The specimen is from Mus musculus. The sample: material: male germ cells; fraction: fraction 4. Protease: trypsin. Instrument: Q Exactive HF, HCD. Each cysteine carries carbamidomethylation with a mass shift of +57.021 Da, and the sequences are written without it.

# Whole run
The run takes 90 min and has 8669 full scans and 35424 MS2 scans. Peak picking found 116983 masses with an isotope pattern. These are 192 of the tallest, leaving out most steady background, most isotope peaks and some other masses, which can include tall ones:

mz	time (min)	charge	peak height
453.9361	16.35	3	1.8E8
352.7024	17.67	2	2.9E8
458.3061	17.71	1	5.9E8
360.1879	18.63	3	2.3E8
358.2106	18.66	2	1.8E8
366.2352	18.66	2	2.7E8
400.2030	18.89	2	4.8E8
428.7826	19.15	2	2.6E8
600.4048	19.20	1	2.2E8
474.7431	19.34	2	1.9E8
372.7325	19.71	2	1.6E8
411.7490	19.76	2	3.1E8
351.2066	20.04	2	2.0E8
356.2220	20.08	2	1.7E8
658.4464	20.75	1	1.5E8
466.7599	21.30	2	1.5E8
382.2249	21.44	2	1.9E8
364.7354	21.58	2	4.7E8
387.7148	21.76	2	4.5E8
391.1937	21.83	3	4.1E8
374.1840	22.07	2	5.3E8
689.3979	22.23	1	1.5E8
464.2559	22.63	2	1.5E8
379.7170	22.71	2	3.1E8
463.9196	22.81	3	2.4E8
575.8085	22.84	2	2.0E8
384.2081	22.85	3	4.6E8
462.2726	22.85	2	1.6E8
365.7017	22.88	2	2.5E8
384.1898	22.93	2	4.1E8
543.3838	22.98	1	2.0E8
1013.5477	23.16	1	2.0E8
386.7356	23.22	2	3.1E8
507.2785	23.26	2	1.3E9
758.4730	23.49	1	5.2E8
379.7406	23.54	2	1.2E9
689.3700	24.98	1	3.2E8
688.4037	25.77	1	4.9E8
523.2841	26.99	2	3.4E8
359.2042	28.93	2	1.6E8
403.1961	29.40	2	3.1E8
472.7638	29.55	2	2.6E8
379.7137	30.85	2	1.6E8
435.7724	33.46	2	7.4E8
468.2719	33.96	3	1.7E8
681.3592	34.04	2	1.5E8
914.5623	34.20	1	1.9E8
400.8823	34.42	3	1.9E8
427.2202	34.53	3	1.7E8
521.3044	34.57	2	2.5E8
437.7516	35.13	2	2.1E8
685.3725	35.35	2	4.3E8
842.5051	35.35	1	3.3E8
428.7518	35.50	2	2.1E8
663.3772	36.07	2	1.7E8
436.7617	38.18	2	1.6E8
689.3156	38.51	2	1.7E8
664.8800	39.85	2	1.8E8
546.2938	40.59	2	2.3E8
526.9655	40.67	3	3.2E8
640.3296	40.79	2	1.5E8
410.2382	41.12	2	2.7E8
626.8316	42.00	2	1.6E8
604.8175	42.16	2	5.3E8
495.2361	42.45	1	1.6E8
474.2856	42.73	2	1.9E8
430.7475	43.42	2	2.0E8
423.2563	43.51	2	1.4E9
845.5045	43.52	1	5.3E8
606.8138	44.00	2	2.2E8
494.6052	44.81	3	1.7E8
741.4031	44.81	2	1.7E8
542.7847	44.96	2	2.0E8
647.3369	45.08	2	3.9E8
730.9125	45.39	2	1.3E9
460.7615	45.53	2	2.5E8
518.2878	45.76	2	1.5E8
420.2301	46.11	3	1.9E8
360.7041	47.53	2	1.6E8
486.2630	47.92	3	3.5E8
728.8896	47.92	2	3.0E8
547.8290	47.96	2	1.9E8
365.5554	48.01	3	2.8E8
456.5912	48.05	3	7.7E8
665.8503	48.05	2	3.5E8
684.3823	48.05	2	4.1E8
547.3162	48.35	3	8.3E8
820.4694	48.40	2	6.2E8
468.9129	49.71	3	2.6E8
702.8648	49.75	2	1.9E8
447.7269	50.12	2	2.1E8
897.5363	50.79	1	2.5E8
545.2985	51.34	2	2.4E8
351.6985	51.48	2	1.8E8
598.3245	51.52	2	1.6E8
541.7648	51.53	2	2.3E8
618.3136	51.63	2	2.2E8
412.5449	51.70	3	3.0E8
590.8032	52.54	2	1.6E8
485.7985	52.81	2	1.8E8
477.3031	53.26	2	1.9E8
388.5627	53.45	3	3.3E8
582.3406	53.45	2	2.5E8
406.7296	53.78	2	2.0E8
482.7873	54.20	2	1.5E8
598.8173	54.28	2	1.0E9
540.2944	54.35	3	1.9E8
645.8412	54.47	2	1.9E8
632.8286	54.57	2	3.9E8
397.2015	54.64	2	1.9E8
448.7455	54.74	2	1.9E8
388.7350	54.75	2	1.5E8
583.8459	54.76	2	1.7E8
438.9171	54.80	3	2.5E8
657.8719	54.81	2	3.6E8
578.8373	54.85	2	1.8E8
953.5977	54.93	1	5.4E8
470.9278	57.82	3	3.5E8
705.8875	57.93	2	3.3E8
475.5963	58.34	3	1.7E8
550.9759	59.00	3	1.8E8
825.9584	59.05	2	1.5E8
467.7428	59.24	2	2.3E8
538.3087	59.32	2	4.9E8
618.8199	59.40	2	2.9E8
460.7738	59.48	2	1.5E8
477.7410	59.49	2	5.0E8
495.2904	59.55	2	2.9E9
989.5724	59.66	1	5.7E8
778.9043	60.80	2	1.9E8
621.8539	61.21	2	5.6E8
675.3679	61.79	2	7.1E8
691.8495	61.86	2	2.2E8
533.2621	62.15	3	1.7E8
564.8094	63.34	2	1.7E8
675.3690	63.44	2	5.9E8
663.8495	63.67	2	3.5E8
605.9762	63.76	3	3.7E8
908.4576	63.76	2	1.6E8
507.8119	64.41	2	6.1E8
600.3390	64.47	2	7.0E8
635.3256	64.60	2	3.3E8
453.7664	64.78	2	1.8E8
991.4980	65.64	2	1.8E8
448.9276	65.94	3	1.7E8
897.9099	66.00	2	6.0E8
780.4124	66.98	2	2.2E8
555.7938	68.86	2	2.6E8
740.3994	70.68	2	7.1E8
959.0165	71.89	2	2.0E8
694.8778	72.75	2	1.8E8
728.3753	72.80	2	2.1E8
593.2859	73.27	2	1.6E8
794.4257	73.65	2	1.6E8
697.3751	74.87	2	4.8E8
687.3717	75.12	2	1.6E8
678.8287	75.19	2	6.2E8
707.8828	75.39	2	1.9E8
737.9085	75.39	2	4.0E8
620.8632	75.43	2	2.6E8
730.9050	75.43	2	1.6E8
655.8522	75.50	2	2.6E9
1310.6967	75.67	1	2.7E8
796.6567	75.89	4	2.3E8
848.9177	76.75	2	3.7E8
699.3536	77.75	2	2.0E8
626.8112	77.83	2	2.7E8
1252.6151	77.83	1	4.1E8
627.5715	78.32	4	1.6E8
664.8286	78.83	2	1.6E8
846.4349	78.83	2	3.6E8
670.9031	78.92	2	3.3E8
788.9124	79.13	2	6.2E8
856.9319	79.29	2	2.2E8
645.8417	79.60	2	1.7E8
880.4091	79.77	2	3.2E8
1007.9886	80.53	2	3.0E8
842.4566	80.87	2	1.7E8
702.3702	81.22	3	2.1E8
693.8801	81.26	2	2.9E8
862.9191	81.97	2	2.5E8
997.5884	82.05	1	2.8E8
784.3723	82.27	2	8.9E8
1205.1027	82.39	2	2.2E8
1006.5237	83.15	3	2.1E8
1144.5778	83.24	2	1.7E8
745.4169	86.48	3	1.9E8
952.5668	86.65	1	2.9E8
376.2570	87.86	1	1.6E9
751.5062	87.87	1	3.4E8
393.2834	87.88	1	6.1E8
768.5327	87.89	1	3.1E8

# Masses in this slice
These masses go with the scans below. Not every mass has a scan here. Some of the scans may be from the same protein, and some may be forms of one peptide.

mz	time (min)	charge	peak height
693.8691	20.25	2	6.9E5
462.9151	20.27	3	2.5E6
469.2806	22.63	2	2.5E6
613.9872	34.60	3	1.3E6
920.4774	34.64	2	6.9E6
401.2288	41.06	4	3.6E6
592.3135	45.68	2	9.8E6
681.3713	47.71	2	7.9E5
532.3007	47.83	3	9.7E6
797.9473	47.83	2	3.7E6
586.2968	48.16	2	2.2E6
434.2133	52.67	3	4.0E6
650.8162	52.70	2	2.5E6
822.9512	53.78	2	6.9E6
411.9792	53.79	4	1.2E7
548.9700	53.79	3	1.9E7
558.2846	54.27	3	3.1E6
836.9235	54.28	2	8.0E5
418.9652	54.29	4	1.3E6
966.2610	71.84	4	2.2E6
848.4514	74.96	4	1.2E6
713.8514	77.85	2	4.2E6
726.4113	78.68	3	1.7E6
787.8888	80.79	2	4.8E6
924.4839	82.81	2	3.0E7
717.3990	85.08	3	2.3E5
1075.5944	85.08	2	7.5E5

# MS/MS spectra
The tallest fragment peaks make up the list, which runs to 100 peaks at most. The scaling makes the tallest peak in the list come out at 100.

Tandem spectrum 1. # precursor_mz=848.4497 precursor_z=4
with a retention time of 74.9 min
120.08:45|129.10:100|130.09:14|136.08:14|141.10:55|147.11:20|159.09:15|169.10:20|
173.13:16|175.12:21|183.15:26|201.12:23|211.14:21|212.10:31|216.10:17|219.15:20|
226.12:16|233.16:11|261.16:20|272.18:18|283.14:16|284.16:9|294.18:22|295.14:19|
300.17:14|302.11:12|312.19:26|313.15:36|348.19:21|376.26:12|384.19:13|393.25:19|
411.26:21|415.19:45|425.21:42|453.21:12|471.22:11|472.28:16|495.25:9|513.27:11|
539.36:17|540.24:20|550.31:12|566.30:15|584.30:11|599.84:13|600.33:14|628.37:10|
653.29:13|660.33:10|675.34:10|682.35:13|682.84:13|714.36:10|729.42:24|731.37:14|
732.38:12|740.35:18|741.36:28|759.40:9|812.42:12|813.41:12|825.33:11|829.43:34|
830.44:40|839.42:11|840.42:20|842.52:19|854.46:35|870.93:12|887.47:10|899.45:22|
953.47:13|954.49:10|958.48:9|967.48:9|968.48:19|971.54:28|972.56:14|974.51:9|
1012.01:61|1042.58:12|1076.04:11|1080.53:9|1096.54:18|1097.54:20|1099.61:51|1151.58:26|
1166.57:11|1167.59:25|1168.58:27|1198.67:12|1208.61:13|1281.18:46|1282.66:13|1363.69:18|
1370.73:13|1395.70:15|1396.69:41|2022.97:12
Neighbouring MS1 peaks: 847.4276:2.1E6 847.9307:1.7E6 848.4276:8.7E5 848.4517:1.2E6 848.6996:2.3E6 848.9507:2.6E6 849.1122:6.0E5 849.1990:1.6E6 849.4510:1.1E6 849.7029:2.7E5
Fragment matches: 129.10 y1-H2O; 1012.01 y20²⁺; 141.10 a2; 1099.61 y10; 1281.18 y25²⁺; 120.08 Imm-F; 830.44 b8; 313.15 internal PNT; 854.46 y25³⁺; 971.54 y8; 312.19 internal PLT; 1167.59 y23-NH3²⁺; 729.42 y6; 899.45 y18²⁺; 294.18 internal PLT-H2O; 411.26 internal VPLT; 348.19 internal SLF; 169.10 b2; 147.11 y1; 295.14 internal PNT-H2O; 842.52 y7; 283.14 b3; 472.28 y4; 566.30 b6-H2O; 130.09 y1-NH3; 731.37 b7; 384.19 b4; 599.84 y11²⁺; 1370.73 y13; 813.41 b8-NH3; 1198.67 y11; 2022.97 y20; 870.93 y17²⁺; 812.42 b8-H2O; 453.21 b5-H2O; 550.31 y10²⁺; 1042.58 y9; 1076.04 y21²⁺; 1166.57 b24-NH3²⁺; 471.22 b5; 513.27 internal PNTSL; 584.30 b6; 954.49 y19-H2O²⁺; 660.33 internal PNTSLF; 887.47 y26³⁺; 714.36 b7-NH3; 628.37 y5
Peptide matches: {"APNTSLFVPLTVKPQGPSADGDVGAELTRPLDK": "99%"}

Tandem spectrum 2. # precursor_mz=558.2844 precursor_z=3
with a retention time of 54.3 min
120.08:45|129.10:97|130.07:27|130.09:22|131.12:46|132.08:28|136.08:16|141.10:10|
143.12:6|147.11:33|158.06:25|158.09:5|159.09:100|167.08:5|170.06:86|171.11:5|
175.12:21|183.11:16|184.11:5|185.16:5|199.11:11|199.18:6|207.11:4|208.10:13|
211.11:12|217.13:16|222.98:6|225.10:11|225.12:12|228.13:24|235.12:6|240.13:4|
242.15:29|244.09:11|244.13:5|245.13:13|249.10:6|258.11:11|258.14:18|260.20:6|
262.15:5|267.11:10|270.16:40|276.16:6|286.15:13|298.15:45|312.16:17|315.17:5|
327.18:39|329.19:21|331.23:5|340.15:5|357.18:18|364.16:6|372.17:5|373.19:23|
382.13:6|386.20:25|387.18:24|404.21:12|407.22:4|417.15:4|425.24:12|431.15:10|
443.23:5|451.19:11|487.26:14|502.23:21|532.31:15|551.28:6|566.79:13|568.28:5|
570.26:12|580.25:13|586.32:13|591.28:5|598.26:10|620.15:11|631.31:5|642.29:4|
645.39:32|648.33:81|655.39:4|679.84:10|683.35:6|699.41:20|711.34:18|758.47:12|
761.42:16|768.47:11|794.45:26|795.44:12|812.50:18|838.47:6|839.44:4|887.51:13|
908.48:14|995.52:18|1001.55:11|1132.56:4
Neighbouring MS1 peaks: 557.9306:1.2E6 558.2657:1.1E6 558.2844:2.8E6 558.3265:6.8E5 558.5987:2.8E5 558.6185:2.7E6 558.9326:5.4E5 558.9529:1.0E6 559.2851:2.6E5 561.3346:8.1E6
Fragment matches: 159.09 Imm-W; 129.10 y1-H2O; 648.33 y5; 298.15 b2-NH3; 120.08 Imm-F; 147.11 y1; 130.07 y2-NH3²⁺; 386.20 y3-H2O; 387.18 y3-NH3; 373.19 internal PFQ; 130.09 y1-NH3; 502.23 internal PFQE; 711.34 internal PEHSFL; 995.52 y8; 258.14 y2-H2O; 761.42 y6; 908.48 y7; 566.79 y9²⁺; 404.21 y3; 451.19 internal PEHS; 598.26 internal PEHSF; 679.84 y11²⁺; 276.16 y2; 551.28 y4; 364.16 internal PEH; 631.31 y10²⁺; 158.09 b2²⁺; 315.17 b2; 372.17 internal HSF; 1132.56 y9
Peptide matches: {"WKPEHSFLPFQEK": "99%"}
Apparently also in the isolation window: INEILSNALK, charge 2, m/z 557.82; its peaks: 228.13 b2; 260.20 y2; 331.23 y3; 357.18 b3; 532.31 y5; 645.39 y6; 758.47 y7; 887.51 y8; 1001.55 y9

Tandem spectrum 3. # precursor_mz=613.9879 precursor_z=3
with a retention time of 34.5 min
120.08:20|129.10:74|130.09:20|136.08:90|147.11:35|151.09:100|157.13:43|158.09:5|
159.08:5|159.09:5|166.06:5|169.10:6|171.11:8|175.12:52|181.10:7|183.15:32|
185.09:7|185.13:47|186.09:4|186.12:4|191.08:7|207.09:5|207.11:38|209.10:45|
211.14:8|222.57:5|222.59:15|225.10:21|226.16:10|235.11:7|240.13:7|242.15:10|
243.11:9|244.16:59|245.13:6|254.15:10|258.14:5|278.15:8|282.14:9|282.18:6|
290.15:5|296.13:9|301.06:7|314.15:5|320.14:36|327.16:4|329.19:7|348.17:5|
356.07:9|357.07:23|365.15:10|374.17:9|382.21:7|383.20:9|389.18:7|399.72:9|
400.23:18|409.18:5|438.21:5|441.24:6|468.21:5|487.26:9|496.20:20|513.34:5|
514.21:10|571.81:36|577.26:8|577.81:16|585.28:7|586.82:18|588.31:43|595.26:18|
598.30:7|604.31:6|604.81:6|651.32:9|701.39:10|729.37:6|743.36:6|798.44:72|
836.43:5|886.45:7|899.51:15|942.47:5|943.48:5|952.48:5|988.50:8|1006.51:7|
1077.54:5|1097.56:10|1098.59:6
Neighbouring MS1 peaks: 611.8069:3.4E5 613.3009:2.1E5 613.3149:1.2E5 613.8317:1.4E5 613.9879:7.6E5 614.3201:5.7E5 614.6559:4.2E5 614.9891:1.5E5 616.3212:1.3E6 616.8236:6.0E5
Fragment matches: 798.44 y7; 175.12 y1; 185.13 b2; 157.13 a2; 588.31 y5; 400.23 y3; 242.15 b3; 701.39 y6; 487.26 y4; 399.72 y7²⁺; 243.11 internal GGQ; 383.20 y3-NH3; 441.24 y8-H2O²⁺; 743.36 b8; 314.15 internal AGGQ; 158.09 y1-NH3; 186.09 internal AGG; 327.16 internal QPT
Peptide matches: {"LAGGQTSQPTTPLTSPQR": "99%"}

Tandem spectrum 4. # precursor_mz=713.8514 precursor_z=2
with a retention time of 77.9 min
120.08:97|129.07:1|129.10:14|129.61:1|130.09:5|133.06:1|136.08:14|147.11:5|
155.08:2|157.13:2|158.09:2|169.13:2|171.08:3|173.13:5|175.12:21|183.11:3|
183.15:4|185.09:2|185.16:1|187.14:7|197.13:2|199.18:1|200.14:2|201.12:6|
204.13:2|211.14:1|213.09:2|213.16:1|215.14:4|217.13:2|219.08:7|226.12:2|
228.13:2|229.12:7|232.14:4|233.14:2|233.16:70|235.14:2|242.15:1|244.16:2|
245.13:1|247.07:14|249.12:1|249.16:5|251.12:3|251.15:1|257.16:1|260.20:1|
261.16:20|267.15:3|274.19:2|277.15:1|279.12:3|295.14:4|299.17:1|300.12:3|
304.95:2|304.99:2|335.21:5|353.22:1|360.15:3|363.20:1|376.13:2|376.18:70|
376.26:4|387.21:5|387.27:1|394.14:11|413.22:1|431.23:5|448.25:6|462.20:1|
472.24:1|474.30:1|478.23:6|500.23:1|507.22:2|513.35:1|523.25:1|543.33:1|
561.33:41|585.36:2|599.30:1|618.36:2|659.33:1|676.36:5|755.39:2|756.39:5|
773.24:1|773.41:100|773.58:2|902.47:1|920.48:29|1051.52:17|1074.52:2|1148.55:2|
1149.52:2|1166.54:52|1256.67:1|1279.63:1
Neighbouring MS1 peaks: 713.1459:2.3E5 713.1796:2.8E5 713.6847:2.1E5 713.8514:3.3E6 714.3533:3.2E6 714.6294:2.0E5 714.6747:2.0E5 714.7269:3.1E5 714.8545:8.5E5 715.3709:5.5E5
Fragment matches: 773.41 y7; 120.08 Imm-F; 376.18 b3; 233.16 a2; 1166.54 y10; 561.33 y5; 920.48 y8; 175.12 y1; 261.16 b2; 1051.52 y9; 247.07 internal DM; 394.14 internal DMF; 219.08 internal DM-CO; 229.12 internal ID; 201.12 internal SL; 676.36 y6; 756.39 y7-NH3; 173.13 internal SL-CO; 387.21 y7²⁺; 300.12 internal PDS; 183.11 internal SL-H2O; 251.12 internal MF-CO; 360.15 internal IDM; 279.12 internal MF; 213.09 internal PD; 217.13 internal FP-CO; 158.09 y1-NH3; 507.22 b4; 1149.52 y10-NH3; 1148.55 y10-H2O; 274.19 y2; 755.39 y7-H2O; 185.09 internal PD-CO; 257.16 y2-NH3; 500.23 internal PDSSL; 599.30 internal PDSSLV; 1279.63 y11; 543.33 y5-H2O; 185.16 internal LV-CO; 659.33 y6-NH3; 213.16 internal LV; 474.30 y4; 902.47 y8-H2O; 387.27 y3; 245.13 internal FP
Peptide matches: {"FIDMFPDSSLVR": "99%"}

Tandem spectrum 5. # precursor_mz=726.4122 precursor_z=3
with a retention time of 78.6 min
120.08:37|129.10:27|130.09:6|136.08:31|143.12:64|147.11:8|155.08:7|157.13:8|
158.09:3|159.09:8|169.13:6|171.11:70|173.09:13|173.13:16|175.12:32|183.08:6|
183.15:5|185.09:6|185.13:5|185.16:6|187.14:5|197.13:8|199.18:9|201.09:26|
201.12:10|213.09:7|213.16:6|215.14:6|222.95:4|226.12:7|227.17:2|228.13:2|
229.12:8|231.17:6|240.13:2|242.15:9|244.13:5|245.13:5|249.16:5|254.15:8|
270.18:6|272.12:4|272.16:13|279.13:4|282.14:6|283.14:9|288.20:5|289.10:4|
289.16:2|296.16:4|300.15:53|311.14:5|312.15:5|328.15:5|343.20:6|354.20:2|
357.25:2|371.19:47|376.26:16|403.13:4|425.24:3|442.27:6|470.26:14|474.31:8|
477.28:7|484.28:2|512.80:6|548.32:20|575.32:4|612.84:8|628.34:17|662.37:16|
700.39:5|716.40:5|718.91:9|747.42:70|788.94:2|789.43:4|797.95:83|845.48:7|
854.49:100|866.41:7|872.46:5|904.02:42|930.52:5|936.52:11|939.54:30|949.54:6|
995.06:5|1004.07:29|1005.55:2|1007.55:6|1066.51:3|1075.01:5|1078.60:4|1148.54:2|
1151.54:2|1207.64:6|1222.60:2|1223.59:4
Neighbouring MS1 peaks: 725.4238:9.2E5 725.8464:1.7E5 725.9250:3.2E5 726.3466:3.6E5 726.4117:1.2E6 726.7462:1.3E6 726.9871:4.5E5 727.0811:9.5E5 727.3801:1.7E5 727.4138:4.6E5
Fragment matches: 854.49 b9; 797.95 y15²⁺; 171.11 b2; 747.42 y14²⁺; 143.12 a2; 300.15 b3; 371.19 b4; 904.02 y17²⁺; 175.12 y1; 939.54 y18²⁺; 1004.07 y19²⁺; 201.09 internal EA; 548.32 y10²⁺; 173.13 internal LS-CO; 662.37 y12²⁺; 470.26 b5; 173.09 internal EA-CO; 936.52 y8-NH3; 201.12 internal LS; 718.91 y13²⁺; 612.84 y11²⁺; 229.12 internal VE; 474.31 y4; 197.13 internal LT-H2O; 477.28 y8²⁺; 845.48 y16-H2O²⁺; 213.16 internal VL; 183.08 internal EA-H2O; 442.27 a5; 1007.55 y9-NH3; 949.54 b19-H2O²⁺; 282.14 b3-H2O; 1207.64 y11-NH3; 343.20 a4; 215.14 internal LT; 512.80 y9²⁺; 270.18 internal GLV; 185.16 internal VL-CO; 700.39 y6; 187.14 internal LT-CO; 995.06 y19-H2O²⁺; 245.13 y2-NH3; 1078.60 y10-NH3; 789.43 y15-NH3²⁺; 272.12 internal EAA; 158.09 y1-NH3; 240.13 internal AAP; 788.94 y15-H2O²⁺
Peptide matches: {"AVEAVLTGLVEAAPRPEVLSR": "99%"}

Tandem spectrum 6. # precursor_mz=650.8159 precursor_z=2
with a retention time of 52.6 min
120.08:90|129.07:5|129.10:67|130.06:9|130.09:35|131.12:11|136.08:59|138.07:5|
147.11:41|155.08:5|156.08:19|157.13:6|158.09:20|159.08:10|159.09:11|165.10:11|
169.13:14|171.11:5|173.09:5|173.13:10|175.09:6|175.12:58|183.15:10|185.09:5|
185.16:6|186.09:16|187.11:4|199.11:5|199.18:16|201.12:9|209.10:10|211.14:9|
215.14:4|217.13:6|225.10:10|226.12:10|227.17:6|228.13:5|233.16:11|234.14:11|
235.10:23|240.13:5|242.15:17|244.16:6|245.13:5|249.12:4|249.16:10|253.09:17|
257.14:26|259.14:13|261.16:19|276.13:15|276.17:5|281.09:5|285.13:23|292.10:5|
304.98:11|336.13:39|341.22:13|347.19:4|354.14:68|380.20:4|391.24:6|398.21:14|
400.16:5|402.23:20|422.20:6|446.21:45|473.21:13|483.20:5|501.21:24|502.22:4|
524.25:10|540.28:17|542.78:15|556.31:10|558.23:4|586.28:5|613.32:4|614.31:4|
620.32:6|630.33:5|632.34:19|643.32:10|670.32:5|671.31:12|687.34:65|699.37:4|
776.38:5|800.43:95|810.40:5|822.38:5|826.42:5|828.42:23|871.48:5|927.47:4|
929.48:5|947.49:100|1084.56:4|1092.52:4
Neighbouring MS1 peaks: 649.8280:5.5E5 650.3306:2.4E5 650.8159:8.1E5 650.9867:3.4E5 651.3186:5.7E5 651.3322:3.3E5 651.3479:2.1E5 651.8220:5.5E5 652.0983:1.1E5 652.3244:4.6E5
Fragment matches: 947.49 y7; 800.43 y6; 120.08 Imm-F; 354.14 b3; 687.34 y5; 136.08 Imm-Y; 175.12 y1; 336.13 b3-H2O; 501.21 b4; 158.09 y1-NH3; 261.16 internal FI; 253.09 internal DH; 542.78 y8²⁺; 398.21 internal HFI; 473.21 a4; 259.14 y2-NH3; 233.16 internal FI-CO; 225.10 internal DH-CO; 422.20 y3-NH3; 400.16 internal DHF; 276.17 y2; 929.48 y7-H2O; 483.20 b4-H2O; 670.32 y5-NH3; 249.12 internal FT; 1084.56 y8
Peptide matches: {"TDHFIFTYTR": "99%"}

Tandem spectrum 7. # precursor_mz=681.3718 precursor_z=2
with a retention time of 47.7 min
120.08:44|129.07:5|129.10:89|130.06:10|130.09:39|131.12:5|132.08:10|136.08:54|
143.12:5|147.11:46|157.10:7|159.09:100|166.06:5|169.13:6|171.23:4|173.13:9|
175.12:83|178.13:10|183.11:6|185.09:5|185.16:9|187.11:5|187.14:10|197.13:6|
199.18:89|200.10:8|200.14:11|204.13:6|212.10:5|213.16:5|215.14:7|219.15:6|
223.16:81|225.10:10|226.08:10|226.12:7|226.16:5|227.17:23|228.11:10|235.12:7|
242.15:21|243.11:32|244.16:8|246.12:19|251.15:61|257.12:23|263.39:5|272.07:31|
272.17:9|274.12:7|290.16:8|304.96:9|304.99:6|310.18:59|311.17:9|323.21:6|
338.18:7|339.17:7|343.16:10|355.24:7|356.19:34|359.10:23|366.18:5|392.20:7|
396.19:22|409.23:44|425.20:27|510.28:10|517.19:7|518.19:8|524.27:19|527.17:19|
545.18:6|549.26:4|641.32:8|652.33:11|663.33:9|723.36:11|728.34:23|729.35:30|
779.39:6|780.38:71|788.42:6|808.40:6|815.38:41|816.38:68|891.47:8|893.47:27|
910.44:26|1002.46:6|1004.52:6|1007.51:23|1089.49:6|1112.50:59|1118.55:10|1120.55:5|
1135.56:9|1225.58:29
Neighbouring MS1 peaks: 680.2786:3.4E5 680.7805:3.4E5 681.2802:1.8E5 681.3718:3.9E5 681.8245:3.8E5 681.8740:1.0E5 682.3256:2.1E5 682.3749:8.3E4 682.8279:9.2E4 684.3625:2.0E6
Fragment matches: 199.18 a2; 129.10 y1-H2O; 780.38 y7; 310.18 y2; 136.08 Imm-Y; 147.11 y1; 130.09 y1-NH3; 356.19 internal IQN; 893.47 y8; 425.20 y3; 227.17 b2; 1007.51 y9; 257.12 internal GAQ; 242.15 internal LGA; 524.27 y4; 723.36 y6; 652.33 y5; 343.16 internal QVD; 1118.55 y10-NH3; 355.24 b3
Peptide matches: {"LIQNLGAQVDYK": "99%"}

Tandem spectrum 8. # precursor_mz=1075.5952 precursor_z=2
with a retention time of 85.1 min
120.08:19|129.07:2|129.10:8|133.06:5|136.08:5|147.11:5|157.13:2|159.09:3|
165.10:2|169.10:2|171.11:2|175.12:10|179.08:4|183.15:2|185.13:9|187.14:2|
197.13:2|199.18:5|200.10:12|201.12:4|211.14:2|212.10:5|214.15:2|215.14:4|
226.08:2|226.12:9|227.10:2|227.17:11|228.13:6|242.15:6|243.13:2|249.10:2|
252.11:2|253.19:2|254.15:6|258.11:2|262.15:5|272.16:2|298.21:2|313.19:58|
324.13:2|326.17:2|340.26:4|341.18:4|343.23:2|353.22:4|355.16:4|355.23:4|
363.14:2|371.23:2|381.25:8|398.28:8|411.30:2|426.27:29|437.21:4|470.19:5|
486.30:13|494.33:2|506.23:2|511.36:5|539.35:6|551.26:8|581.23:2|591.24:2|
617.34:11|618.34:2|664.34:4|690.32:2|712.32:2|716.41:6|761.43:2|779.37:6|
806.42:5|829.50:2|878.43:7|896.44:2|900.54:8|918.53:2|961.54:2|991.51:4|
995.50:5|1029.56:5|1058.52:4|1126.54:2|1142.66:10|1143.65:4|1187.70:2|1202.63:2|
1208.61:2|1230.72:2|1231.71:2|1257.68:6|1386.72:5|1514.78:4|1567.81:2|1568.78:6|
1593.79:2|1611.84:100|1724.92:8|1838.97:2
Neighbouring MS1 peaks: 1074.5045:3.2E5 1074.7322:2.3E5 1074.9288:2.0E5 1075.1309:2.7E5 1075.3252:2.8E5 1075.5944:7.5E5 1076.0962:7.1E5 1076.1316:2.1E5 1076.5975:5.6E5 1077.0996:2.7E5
Fragment matches: 1611.84 y14; 313.19 b3; 426.27 b4; 486.30 y4; 200.10 internal AQ; 617.34 y5; 227.17 internal LL; 175.12 y1; 1142.66 y10; 226.12 internal PQ; 185.13 b2; 1724.92 y15; 900.54 y8; 398.28 a4; 242.15 internal QL; 539.35 b5; 716.41 y6; 1257.68 y11; 470.19 internal PQED; 1386.72 y12; 199.18 internal LL-CO; 1029.56 y9; 511.36 a5; 806.42 y14²⁺; 355.23 internal QLL; 991.51 b9-NH3; 1514.78 y13; 215.14 internal TL; 355.16 internal PQE; 214.15 internal QL-CO; 197.13 internal TL-H2O; 712.32 internal PQEDLE; 243.13 internal LE; 157.13 a2; 187.14 internal TL-CO; 211.14 internal LP; 829.50 y7; 183.15 internal LP-CO; 258.11 internal QE
Peptide matches: {"IAQLLPQEDLEALVMPTLR": "99%"}

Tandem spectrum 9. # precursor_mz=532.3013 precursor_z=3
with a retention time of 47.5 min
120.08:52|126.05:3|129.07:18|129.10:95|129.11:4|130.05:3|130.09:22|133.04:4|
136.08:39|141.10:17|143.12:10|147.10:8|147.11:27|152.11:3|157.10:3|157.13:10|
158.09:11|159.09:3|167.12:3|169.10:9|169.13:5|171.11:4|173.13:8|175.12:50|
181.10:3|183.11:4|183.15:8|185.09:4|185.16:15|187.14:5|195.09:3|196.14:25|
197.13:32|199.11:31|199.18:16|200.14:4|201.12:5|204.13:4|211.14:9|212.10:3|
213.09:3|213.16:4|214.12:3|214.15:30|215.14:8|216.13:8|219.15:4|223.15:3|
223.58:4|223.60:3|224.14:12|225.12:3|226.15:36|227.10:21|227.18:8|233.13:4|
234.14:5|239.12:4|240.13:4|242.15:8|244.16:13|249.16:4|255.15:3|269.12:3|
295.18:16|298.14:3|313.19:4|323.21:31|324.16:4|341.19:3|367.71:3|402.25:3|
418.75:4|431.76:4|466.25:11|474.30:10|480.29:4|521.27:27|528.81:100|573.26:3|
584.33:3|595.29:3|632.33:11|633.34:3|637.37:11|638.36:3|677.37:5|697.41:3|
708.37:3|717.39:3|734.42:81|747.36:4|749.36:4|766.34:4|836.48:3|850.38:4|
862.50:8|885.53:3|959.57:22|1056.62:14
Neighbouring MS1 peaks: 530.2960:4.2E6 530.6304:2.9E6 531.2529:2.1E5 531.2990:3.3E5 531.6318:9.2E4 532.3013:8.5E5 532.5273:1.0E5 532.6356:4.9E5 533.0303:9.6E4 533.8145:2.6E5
Fragment matches: 528.81 y9²⁺; 734.42 y6; 175.12 y1; 136.08 Imm-Y; 323.21 internal PPK; 214.15 a2; 521.27 b5-H2O; 959.57 y8; 295.18 b3-H2O; 1056.62 y9; 224.14 b2-H2O; 637.37 y5; 158.09 y1-NH3; 474.30 y4; 862.50 y7; 242.15 b2; 677.37 y12²⁺; 129.11 Imm-R; 431.76 y7²⁺; 324.16 internal PEP; 480.29 y8²⁺; 313.19 b3; 225.12 b2-NH3; 584.33 y10-H2O²⁺; 367.71 y6²⁺; 717.39 y6-NH3; 298.14 internal APE; 633.34 y11-NH3²⁺
Peptide matches: {"QIAPEPPKPYSLVR": "99%"}

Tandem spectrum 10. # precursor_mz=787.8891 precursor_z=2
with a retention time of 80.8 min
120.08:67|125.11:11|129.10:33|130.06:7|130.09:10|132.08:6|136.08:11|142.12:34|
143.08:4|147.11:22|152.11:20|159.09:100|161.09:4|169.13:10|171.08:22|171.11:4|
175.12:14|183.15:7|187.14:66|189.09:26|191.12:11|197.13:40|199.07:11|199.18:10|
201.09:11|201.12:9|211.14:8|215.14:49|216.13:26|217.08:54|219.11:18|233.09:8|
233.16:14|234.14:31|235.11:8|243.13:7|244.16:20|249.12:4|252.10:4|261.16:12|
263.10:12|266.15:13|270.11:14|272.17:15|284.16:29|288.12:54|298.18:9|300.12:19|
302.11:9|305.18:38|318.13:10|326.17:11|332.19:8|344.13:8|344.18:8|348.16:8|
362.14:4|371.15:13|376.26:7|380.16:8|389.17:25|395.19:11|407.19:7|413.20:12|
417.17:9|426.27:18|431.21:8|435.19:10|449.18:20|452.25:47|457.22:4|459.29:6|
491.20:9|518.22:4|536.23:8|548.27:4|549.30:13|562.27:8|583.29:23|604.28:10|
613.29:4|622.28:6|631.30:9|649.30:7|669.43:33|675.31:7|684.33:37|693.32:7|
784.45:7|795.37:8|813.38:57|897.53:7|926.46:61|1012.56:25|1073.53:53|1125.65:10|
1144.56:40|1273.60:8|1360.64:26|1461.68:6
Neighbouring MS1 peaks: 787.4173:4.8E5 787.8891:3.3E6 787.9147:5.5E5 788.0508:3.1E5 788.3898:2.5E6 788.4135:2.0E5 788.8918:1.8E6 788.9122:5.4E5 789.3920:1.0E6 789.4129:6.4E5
Fragment matches: 120.08 Imm-F; 187.14 a2; 926.46 y8; 813.38 y7; 288.12 internal SEA; 217.08 internal SE; 1073.53 y9; 215.14 b2; 452.25 y4; 1144.56 y10; 197.13 b2-H2O; 305.18 y3; 684.33 y6; 129.10 y1-H2O; 234.14 y2; 284.16 b3-H2O; 216.13 y2-H2O; 1360.64 y12; 189.09 internal TS; 389.17 internal TSEA; 583.29 y5; 147.11 y1; 171.08 internal TS-H2O; 300.12 internal TSE-H2O; 219.11 internal AF; 233.16 internal FI-CO; 270.11 internal SEA-H2O; 261.16 internal FI; 413.20 b4-H2O; 191.12 internal AF-CO; 326.17 internal IET-H2O; 199.07 internal SE-H2O; 201.09 internal EA; 435.19 internal SEAF; 130.09 y1-NH3; 318.13 internal TSE; 631.30 b6-H2O; 795.37 y7-H2O; 332.19 internal AFI; 431.21 b4; 344.13 internal ETM-H2O; 1273.60 y11; 380.16 internal TMF; 233.09 internal TM; 348.16 internal EAF; 344.18 internal IET; 407.19 y7²⁺; 243.13 internal IE; 1461.68 y13; 362.14 internal ETM; 161.09 internal TS-CO
Peptide matches: {"LTSEAFIETMFASK": "99%"}

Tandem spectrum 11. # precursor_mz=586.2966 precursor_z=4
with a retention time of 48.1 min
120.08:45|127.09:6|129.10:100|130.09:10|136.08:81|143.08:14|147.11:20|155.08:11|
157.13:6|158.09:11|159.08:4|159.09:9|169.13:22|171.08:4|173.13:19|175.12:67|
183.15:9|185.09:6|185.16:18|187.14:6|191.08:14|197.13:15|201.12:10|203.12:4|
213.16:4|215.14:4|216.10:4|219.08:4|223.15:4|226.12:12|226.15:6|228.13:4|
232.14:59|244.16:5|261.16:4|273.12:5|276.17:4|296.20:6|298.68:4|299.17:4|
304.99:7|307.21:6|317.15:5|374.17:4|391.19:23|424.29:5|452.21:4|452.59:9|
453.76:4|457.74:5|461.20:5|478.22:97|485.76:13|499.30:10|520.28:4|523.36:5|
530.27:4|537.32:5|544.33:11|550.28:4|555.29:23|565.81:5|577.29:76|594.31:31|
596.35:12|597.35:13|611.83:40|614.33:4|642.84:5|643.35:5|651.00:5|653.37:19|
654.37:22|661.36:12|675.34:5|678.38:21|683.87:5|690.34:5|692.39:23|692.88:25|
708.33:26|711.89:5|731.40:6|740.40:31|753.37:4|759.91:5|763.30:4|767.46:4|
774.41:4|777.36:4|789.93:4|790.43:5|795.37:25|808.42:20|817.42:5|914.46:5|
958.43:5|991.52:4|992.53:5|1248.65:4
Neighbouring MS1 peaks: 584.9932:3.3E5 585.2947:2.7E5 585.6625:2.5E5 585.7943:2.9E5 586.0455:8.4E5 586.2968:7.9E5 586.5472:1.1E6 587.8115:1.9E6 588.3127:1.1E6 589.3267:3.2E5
Fragment matches: 478.22 y4; 136.08 Imm-Y; 577.29 y5; 175.12 y1; 120.08 Imm-F; 594.31 b11²⁺; 708.33 y6; 795.37 y7; 391.19 y3; 169.13 internal PV-CO; 808.42 b15-H2O²⁺; 197.13 internal PV; 191.08 internal SM-CO; 158.09 y1-NH3; 155.08 internal GP; 307.21 b3-H2O; 296.20 internal PVV; 226.15 b2; 127.09 internal GP-CO; 273.12 y2-NH3; 424.29 b4; 683.87 b13-NH3²⁺; 523.36 b5; 643.35 b12²⁺ iso1; 817.42 b15²⁺; 461.20 y4-NH3; 958.43 y8; 642.84 b12²⁺; 565.81 b10²⁺; 651.00 b18³⁺; 219.08 internal SM; 374.17 y3-NH3; 777.36 y7-H2O
Peptide matches: {"KPVVVFHAHDGPVYSMVSTDR with an M+1 precursor": "99%"}

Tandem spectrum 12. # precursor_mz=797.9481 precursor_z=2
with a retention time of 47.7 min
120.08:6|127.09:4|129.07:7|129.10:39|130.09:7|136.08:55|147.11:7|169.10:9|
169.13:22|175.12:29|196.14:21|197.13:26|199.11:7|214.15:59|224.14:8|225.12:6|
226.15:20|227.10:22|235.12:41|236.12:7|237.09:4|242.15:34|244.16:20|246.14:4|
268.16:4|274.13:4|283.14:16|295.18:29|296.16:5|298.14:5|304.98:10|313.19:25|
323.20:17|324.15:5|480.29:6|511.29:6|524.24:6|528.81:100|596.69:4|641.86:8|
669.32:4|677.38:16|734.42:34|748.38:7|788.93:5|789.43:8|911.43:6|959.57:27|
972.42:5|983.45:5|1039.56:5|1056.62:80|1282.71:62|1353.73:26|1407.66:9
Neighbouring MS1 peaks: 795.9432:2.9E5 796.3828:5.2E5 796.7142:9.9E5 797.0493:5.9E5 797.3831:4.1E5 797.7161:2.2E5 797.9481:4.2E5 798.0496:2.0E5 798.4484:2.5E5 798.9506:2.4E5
Same neutral mass as scan 9, at another charge and at about the same time. The peaks in common include that scan's b3, y1, y6, y8, y8²⁺, y9, y9²⁺ and y12²⁺.
Fragment matches: 528.81 y9²⁺; 1056.62 y9; 1282.71 y11; 214.15 a2; 136.08 Imm-Y; 242.15 b2; 734.42 y6; 175.12 y1; 295.18 b3-H2O; 959.57 y8; 1353.73 y12; 313.19 b3; 227.10 internal PE; 226.15 internal PK; 323.20 internal PPK; 677.38 y12²⁺; 169.10 internal AP; 789.43 p-NH3²⁺; 641.86 y11²⁺; 224.14 b2-H2O; 199.11 internal PE-CO; 225.12 b2-NH3; 480.29 y8²⁺; 324.15 internal PEP; 298.14 internal APE; 296.16 b3-NH3
Peptide matches: {"QIAPEPPKPYSLVR": "90%"}

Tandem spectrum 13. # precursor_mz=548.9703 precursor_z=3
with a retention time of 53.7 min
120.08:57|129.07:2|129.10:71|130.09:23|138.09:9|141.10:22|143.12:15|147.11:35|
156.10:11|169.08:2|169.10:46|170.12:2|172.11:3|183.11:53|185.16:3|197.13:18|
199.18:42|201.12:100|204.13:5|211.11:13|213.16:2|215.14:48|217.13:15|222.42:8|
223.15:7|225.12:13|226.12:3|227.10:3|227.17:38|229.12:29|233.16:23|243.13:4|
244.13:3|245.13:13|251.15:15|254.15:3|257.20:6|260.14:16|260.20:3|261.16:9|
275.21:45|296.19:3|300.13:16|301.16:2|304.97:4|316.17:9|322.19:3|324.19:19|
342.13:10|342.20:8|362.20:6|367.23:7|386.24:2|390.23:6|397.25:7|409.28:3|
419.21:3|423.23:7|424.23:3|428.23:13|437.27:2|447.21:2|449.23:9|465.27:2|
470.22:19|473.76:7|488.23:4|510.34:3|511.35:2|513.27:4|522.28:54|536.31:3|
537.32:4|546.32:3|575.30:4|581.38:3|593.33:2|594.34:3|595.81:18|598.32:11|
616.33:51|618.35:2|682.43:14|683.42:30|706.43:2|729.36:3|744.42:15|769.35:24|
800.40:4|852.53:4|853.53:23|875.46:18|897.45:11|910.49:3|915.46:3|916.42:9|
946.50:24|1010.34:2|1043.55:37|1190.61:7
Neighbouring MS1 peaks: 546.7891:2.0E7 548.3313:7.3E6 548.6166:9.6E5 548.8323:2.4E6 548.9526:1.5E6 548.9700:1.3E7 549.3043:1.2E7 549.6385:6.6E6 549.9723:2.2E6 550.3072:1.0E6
Fragment matches: 201.12 a2; 129.10 y1-H2O; 120.08 Imm-F; 522.28 y9²⁺; 616.33 y5; 169.10 internal PA; 275.21 y2; 199.18 internal LL-CO; 227.17 internal LL; 1043.55 y9; 147.11 y1; 229.12 b2; 946.50 y8; 130.09 y1-NH3; 233.16 internal LF-CO; 141.10 internal PA-CO; 470.22 internal KPED; 324.19 b3-H2O; 595.81 y10²⁺; 875.46 y7; 260.14 y4²⁺; 217.13 internal FP-CO; 744.42 y6; 428.23 internal PAMK; 245.13 internal FP; 211.11 b2-H2O; 598.32 y5-H2O; 342.13 internal PED; 316.17 internal FPA; 261.16 internal LF; 342.20 b3; 473.76 y8²⁺; 1190.61 y10; 257.20 y2-H2O; 390.23 y3; 513.27 y9-H2O²⁺; 185.16 internal VL-CO; 227.10 internal PE; 447.21 internal FPAM; 213.16 internal VL; 437.27 b4-H2O
Peptide matches: {"EVLLFPAMKPEDKK": "99%"}
Apparently also in the isolation window: ELGITALHIK, charge 2, m/z 547.83; its peaks: 243.13 b2; 260.20 y2; 397.25 y3; 510.34 y4; 581.38 y5; 682.43 y6; 852.53 y8

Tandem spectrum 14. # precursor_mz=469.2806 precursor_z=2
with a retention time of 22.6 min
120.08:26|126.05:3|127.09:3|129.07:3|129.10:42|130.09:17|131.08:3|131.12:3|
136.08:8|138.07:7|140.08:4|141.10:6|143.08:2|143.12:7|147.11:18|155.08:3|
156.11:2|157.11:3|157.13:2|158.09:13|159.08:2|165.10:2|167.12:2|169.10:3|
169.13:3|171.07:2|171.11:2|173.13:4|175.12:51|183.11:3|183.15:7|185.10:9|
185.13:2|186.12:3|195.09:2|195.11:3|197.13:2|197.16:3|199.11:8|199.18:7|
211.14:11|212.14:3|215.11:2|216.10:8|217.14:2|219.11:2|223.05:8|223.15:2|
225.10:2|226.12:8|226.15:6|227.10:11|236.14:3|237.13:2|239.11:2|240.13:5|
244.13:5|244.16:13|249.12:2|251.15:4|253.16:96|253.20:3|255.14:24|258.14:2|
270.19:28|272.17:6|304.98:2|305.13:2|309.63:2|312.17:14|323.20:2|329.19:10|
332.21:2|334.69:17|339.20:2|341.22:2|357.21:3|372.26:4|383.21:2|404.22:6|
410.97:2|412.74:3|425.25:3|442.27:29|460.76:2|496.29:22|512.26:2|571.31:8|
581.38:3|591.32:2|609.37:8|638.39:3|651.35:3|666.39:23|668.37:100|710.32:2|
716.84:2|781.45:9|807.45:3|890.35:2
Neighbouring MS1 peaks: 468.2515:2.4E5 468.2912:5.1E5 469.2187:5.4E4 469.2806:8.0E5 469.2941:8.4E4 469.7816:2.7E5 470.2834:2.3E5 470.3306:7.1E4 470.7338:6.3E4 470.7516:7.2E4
Fragment matches: 668.37 y6; 253.16 b2-NH3; 175.12 y1; 442.27 y4; 270.19 b2; 255.14 y2-NH3; 666.39 b6; 496.29 b4; 334.69 y6²⁺; 312.17 y3-NH3; 158.09 y1-NH3; 227.10 internal PE; 329.19 y3; 609.37 b5; 199.11 internal PE-CO; 143.12 internal LG-CO; 404.22 y7-NH3²⁺; 272.17 y2; 240.13 b4-NH3²⁺; 425.25 y4-NH3; 807.45 y7-NH3; 127.09 internal GP-CO; 651.35 y6-NH3; 412.74 y7²⁺; 157.11 y1-H2O; 155.08 internal GP; 581.38 a5; 460.76 p-NH3²⁺; 171.11 internal LG
Peptide matches: {"LRPELGPR": "99%"}

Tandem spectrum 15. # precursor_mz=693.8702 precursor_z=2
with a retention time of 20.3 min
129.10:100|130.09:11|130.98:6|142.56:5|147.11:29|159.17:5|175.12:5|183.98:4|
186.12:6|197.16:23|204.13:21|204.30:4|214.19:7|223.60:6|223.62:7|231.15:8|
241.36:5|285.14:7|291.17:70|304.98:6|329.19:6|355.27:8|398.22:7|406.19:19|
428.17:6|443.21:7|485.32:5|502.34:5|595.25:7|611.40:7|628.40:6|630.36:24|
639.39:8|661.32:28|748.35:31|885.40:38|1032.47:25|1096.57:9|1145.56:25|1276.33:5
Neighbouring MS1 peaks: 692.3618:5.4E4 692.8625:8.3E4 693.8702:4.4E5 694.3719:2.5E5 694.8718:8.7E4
Fragment matches: 129.10 y1-H2O; 291.17 y3; 885.40 y9; 748.35 y8; 147.11 y1; 661.32 y7; 1145.56 y11; 1032.47 y10; 204.13 y2; 406.19 y4; 130.09 y1-NH3; 1096.57 b10; 639.39 b5; 355.27 b3; 214.19 a2; 285.14 internal FH; 443.21 y9²⁺; 398.22 internal IFH; 611.40 a5; 186.12 y2-H2O; 502.34 b4; 485.32 b4-NH3
Peptide matches: {"KIIFHSGPTN[Deamidated]SGK": "99%"}

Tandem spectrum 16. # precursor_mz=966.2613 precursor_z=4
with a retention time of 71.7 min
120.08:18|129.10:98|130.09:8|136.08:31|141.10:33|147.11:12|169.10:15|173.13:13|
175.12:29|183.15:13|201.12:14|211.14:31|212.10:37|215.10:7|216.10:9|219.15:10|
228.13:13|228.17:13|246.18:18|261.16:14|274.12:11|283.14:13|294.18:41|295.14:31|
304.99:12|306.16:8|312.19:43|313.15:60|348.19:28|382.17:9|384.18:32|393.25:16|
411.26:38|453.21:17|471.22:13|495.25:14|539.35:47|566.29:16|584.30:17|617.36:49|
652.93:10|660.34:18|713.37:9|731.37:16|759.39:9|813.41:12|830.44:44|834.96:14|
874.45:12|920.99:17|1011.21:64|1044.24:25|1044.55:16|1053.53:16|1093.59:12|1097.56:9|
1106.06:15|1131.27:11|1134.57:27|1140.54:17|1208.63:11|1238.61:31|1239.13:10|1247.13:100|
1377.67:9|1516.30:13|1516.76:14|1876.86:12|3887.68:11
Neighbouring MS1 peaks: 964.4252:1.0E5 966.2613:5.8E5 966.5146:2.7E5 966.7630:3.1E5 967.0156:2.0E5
Fragment matches: 1247.13 y24²⁺; 129.10 y1-H2O; 1011.21 y29³⁺; 313.15 internal PNT; 617.36 y5; 539.35 internal PLTVK; 830.44 b8; 312.19 internal PLT; 294.18 internal PLT-H2O; 411.26 internal VPLT; 212.10 internal PN; 141.10 a2; 384.18 b4; 211.14 internal PL; 1238.61 y24-NH3²⁺; 295.14 internal PNT-H2O; 348.19 internal SLF; 1134.57 y22²⁺; 1044.24 y30³⁺; 120.08 Imm-F; 246.18 y2; 920.99 y17²⁺; 453.21 b5-H2O; 584.30 b6; 566.29 b6-H2O; 731.37 b7; 169.10 b2; 1106.06 y21²⁺; 834.96 y15²⁺; 201.12 internal SL; 261.16 internal LF; 228.17 y2-H2O; 183.15 internal PL-CO; 283.14 b3; 228.13 internal VGA; 173.13 internal SL-CO; 471.22 b5; 1516.30 y29²⁺; 147.11 y1; 874.45 y25³⁺; 813.41 b8-NH3; 1097.56 y21-NH3²⁺; 216.10 internal NT; 130.09 y1-NH3; 215.10 internal DV
Peptide matches: {"APNTSLFVPLTVKPQGPSADGDVGAELTRPLDKNEVK with an M+1 precursor": "90%"}

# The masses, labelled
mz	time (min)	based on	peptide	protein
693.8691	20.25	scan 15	KIIFHSGPTN[Deamidated]SGK	Supv3l1
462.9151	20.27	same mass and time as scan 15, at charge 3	KIIFHSGPTN[Deamidated]SGK	Supv3l1
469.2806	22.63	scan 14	LRPELGPR	Ube4b
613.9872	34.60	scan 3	LAGGQTSQPTTPLTSPQR	Ube4b
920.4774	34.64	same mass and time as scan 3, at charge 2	LAGGQTSQPTTPLTSPQR	Ube4b
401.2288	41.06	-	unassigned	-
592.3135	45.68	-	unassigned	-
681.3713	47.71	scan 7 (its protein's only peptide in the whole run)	LIQNLGAQVDYK	Ccdc66 (rests on one peptide)
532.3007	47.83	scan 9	QIAPEPPKPYSLVR	Srrm2
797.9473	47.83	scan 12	QIAPEPPKPYSLVR	Srrm2
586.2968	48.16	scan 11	KPVVVFHAHDGPVYSMVSTDR with an M+1 precursor	Thoc6
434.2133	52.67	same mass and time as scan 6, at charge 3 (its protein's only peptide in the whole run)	TDHFIFTYTR	Lrrc42 (rests on one peptide)
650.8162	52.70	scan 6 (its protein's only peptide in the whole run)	TDHFIFTYTR	Lrrc42 (rests on one peptide)
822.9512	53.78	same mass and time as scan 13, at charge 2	EVLLFPAMKPEDKK	Kars1
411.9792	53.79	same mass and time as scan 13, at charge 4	EVLLFPAMKPEDKK	Kars1
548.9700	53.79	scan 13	EVLLFPAMKPEDKK	Kars1
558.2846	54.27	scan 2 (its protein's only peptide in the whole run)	WKPEHSFLPFQEK	Bclaf3 (rests on one peptide)
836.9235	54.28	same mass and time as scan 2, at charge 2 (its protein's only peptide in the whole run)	WKPEHSFLPFQEK	Bclaf3 (rests on one peptide)
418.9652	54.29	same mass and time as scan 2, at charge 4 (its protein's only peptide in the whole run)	WKPEHSFLPFQEK	Bclaf3 (rests on one peptide)
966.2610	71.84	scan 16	APNTSLFVPLTVKPQGPSADGDVGAELTRPLDKNEVK with an M+1 precursor	Supv3l1
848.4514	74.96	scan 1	APNTSLFVPLTVKPQGPSADGDVGAELTRPLDK	Supv3l1
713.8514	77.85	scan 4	FIDMFPDSSLVR	Supv3l1
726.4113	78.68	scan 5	AVEAVLTGLVEAAPRPEVLSR	Telo2
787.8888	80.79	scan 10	LTSEAFIETMFASK	Xpnpep3
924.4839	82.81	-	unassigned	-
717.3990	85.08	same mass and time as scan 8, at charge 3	IAQLLPQEDLEALVMPTLR	Ppp2r1a
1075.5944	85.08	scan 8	IAQLLPQEDLEALVMPTLR	Ppp2r1a

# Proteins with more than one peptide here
- Scans 1, 4, 15 and 16: 4 peptides of ATP-dependent RNA helicase SUPV3L1, mitochondrial (Supv3l1, Q80YD1). These scans cover residues 58-94, 201-213 and 645-656 of its 779 residues.
- Scans 3 and 14: 2 peptides of Ubiquitin conjugation factor E4 B (Ube4b, Q9ES00). These scans cover residues 17-34 and 980-987 of its 1173 residues.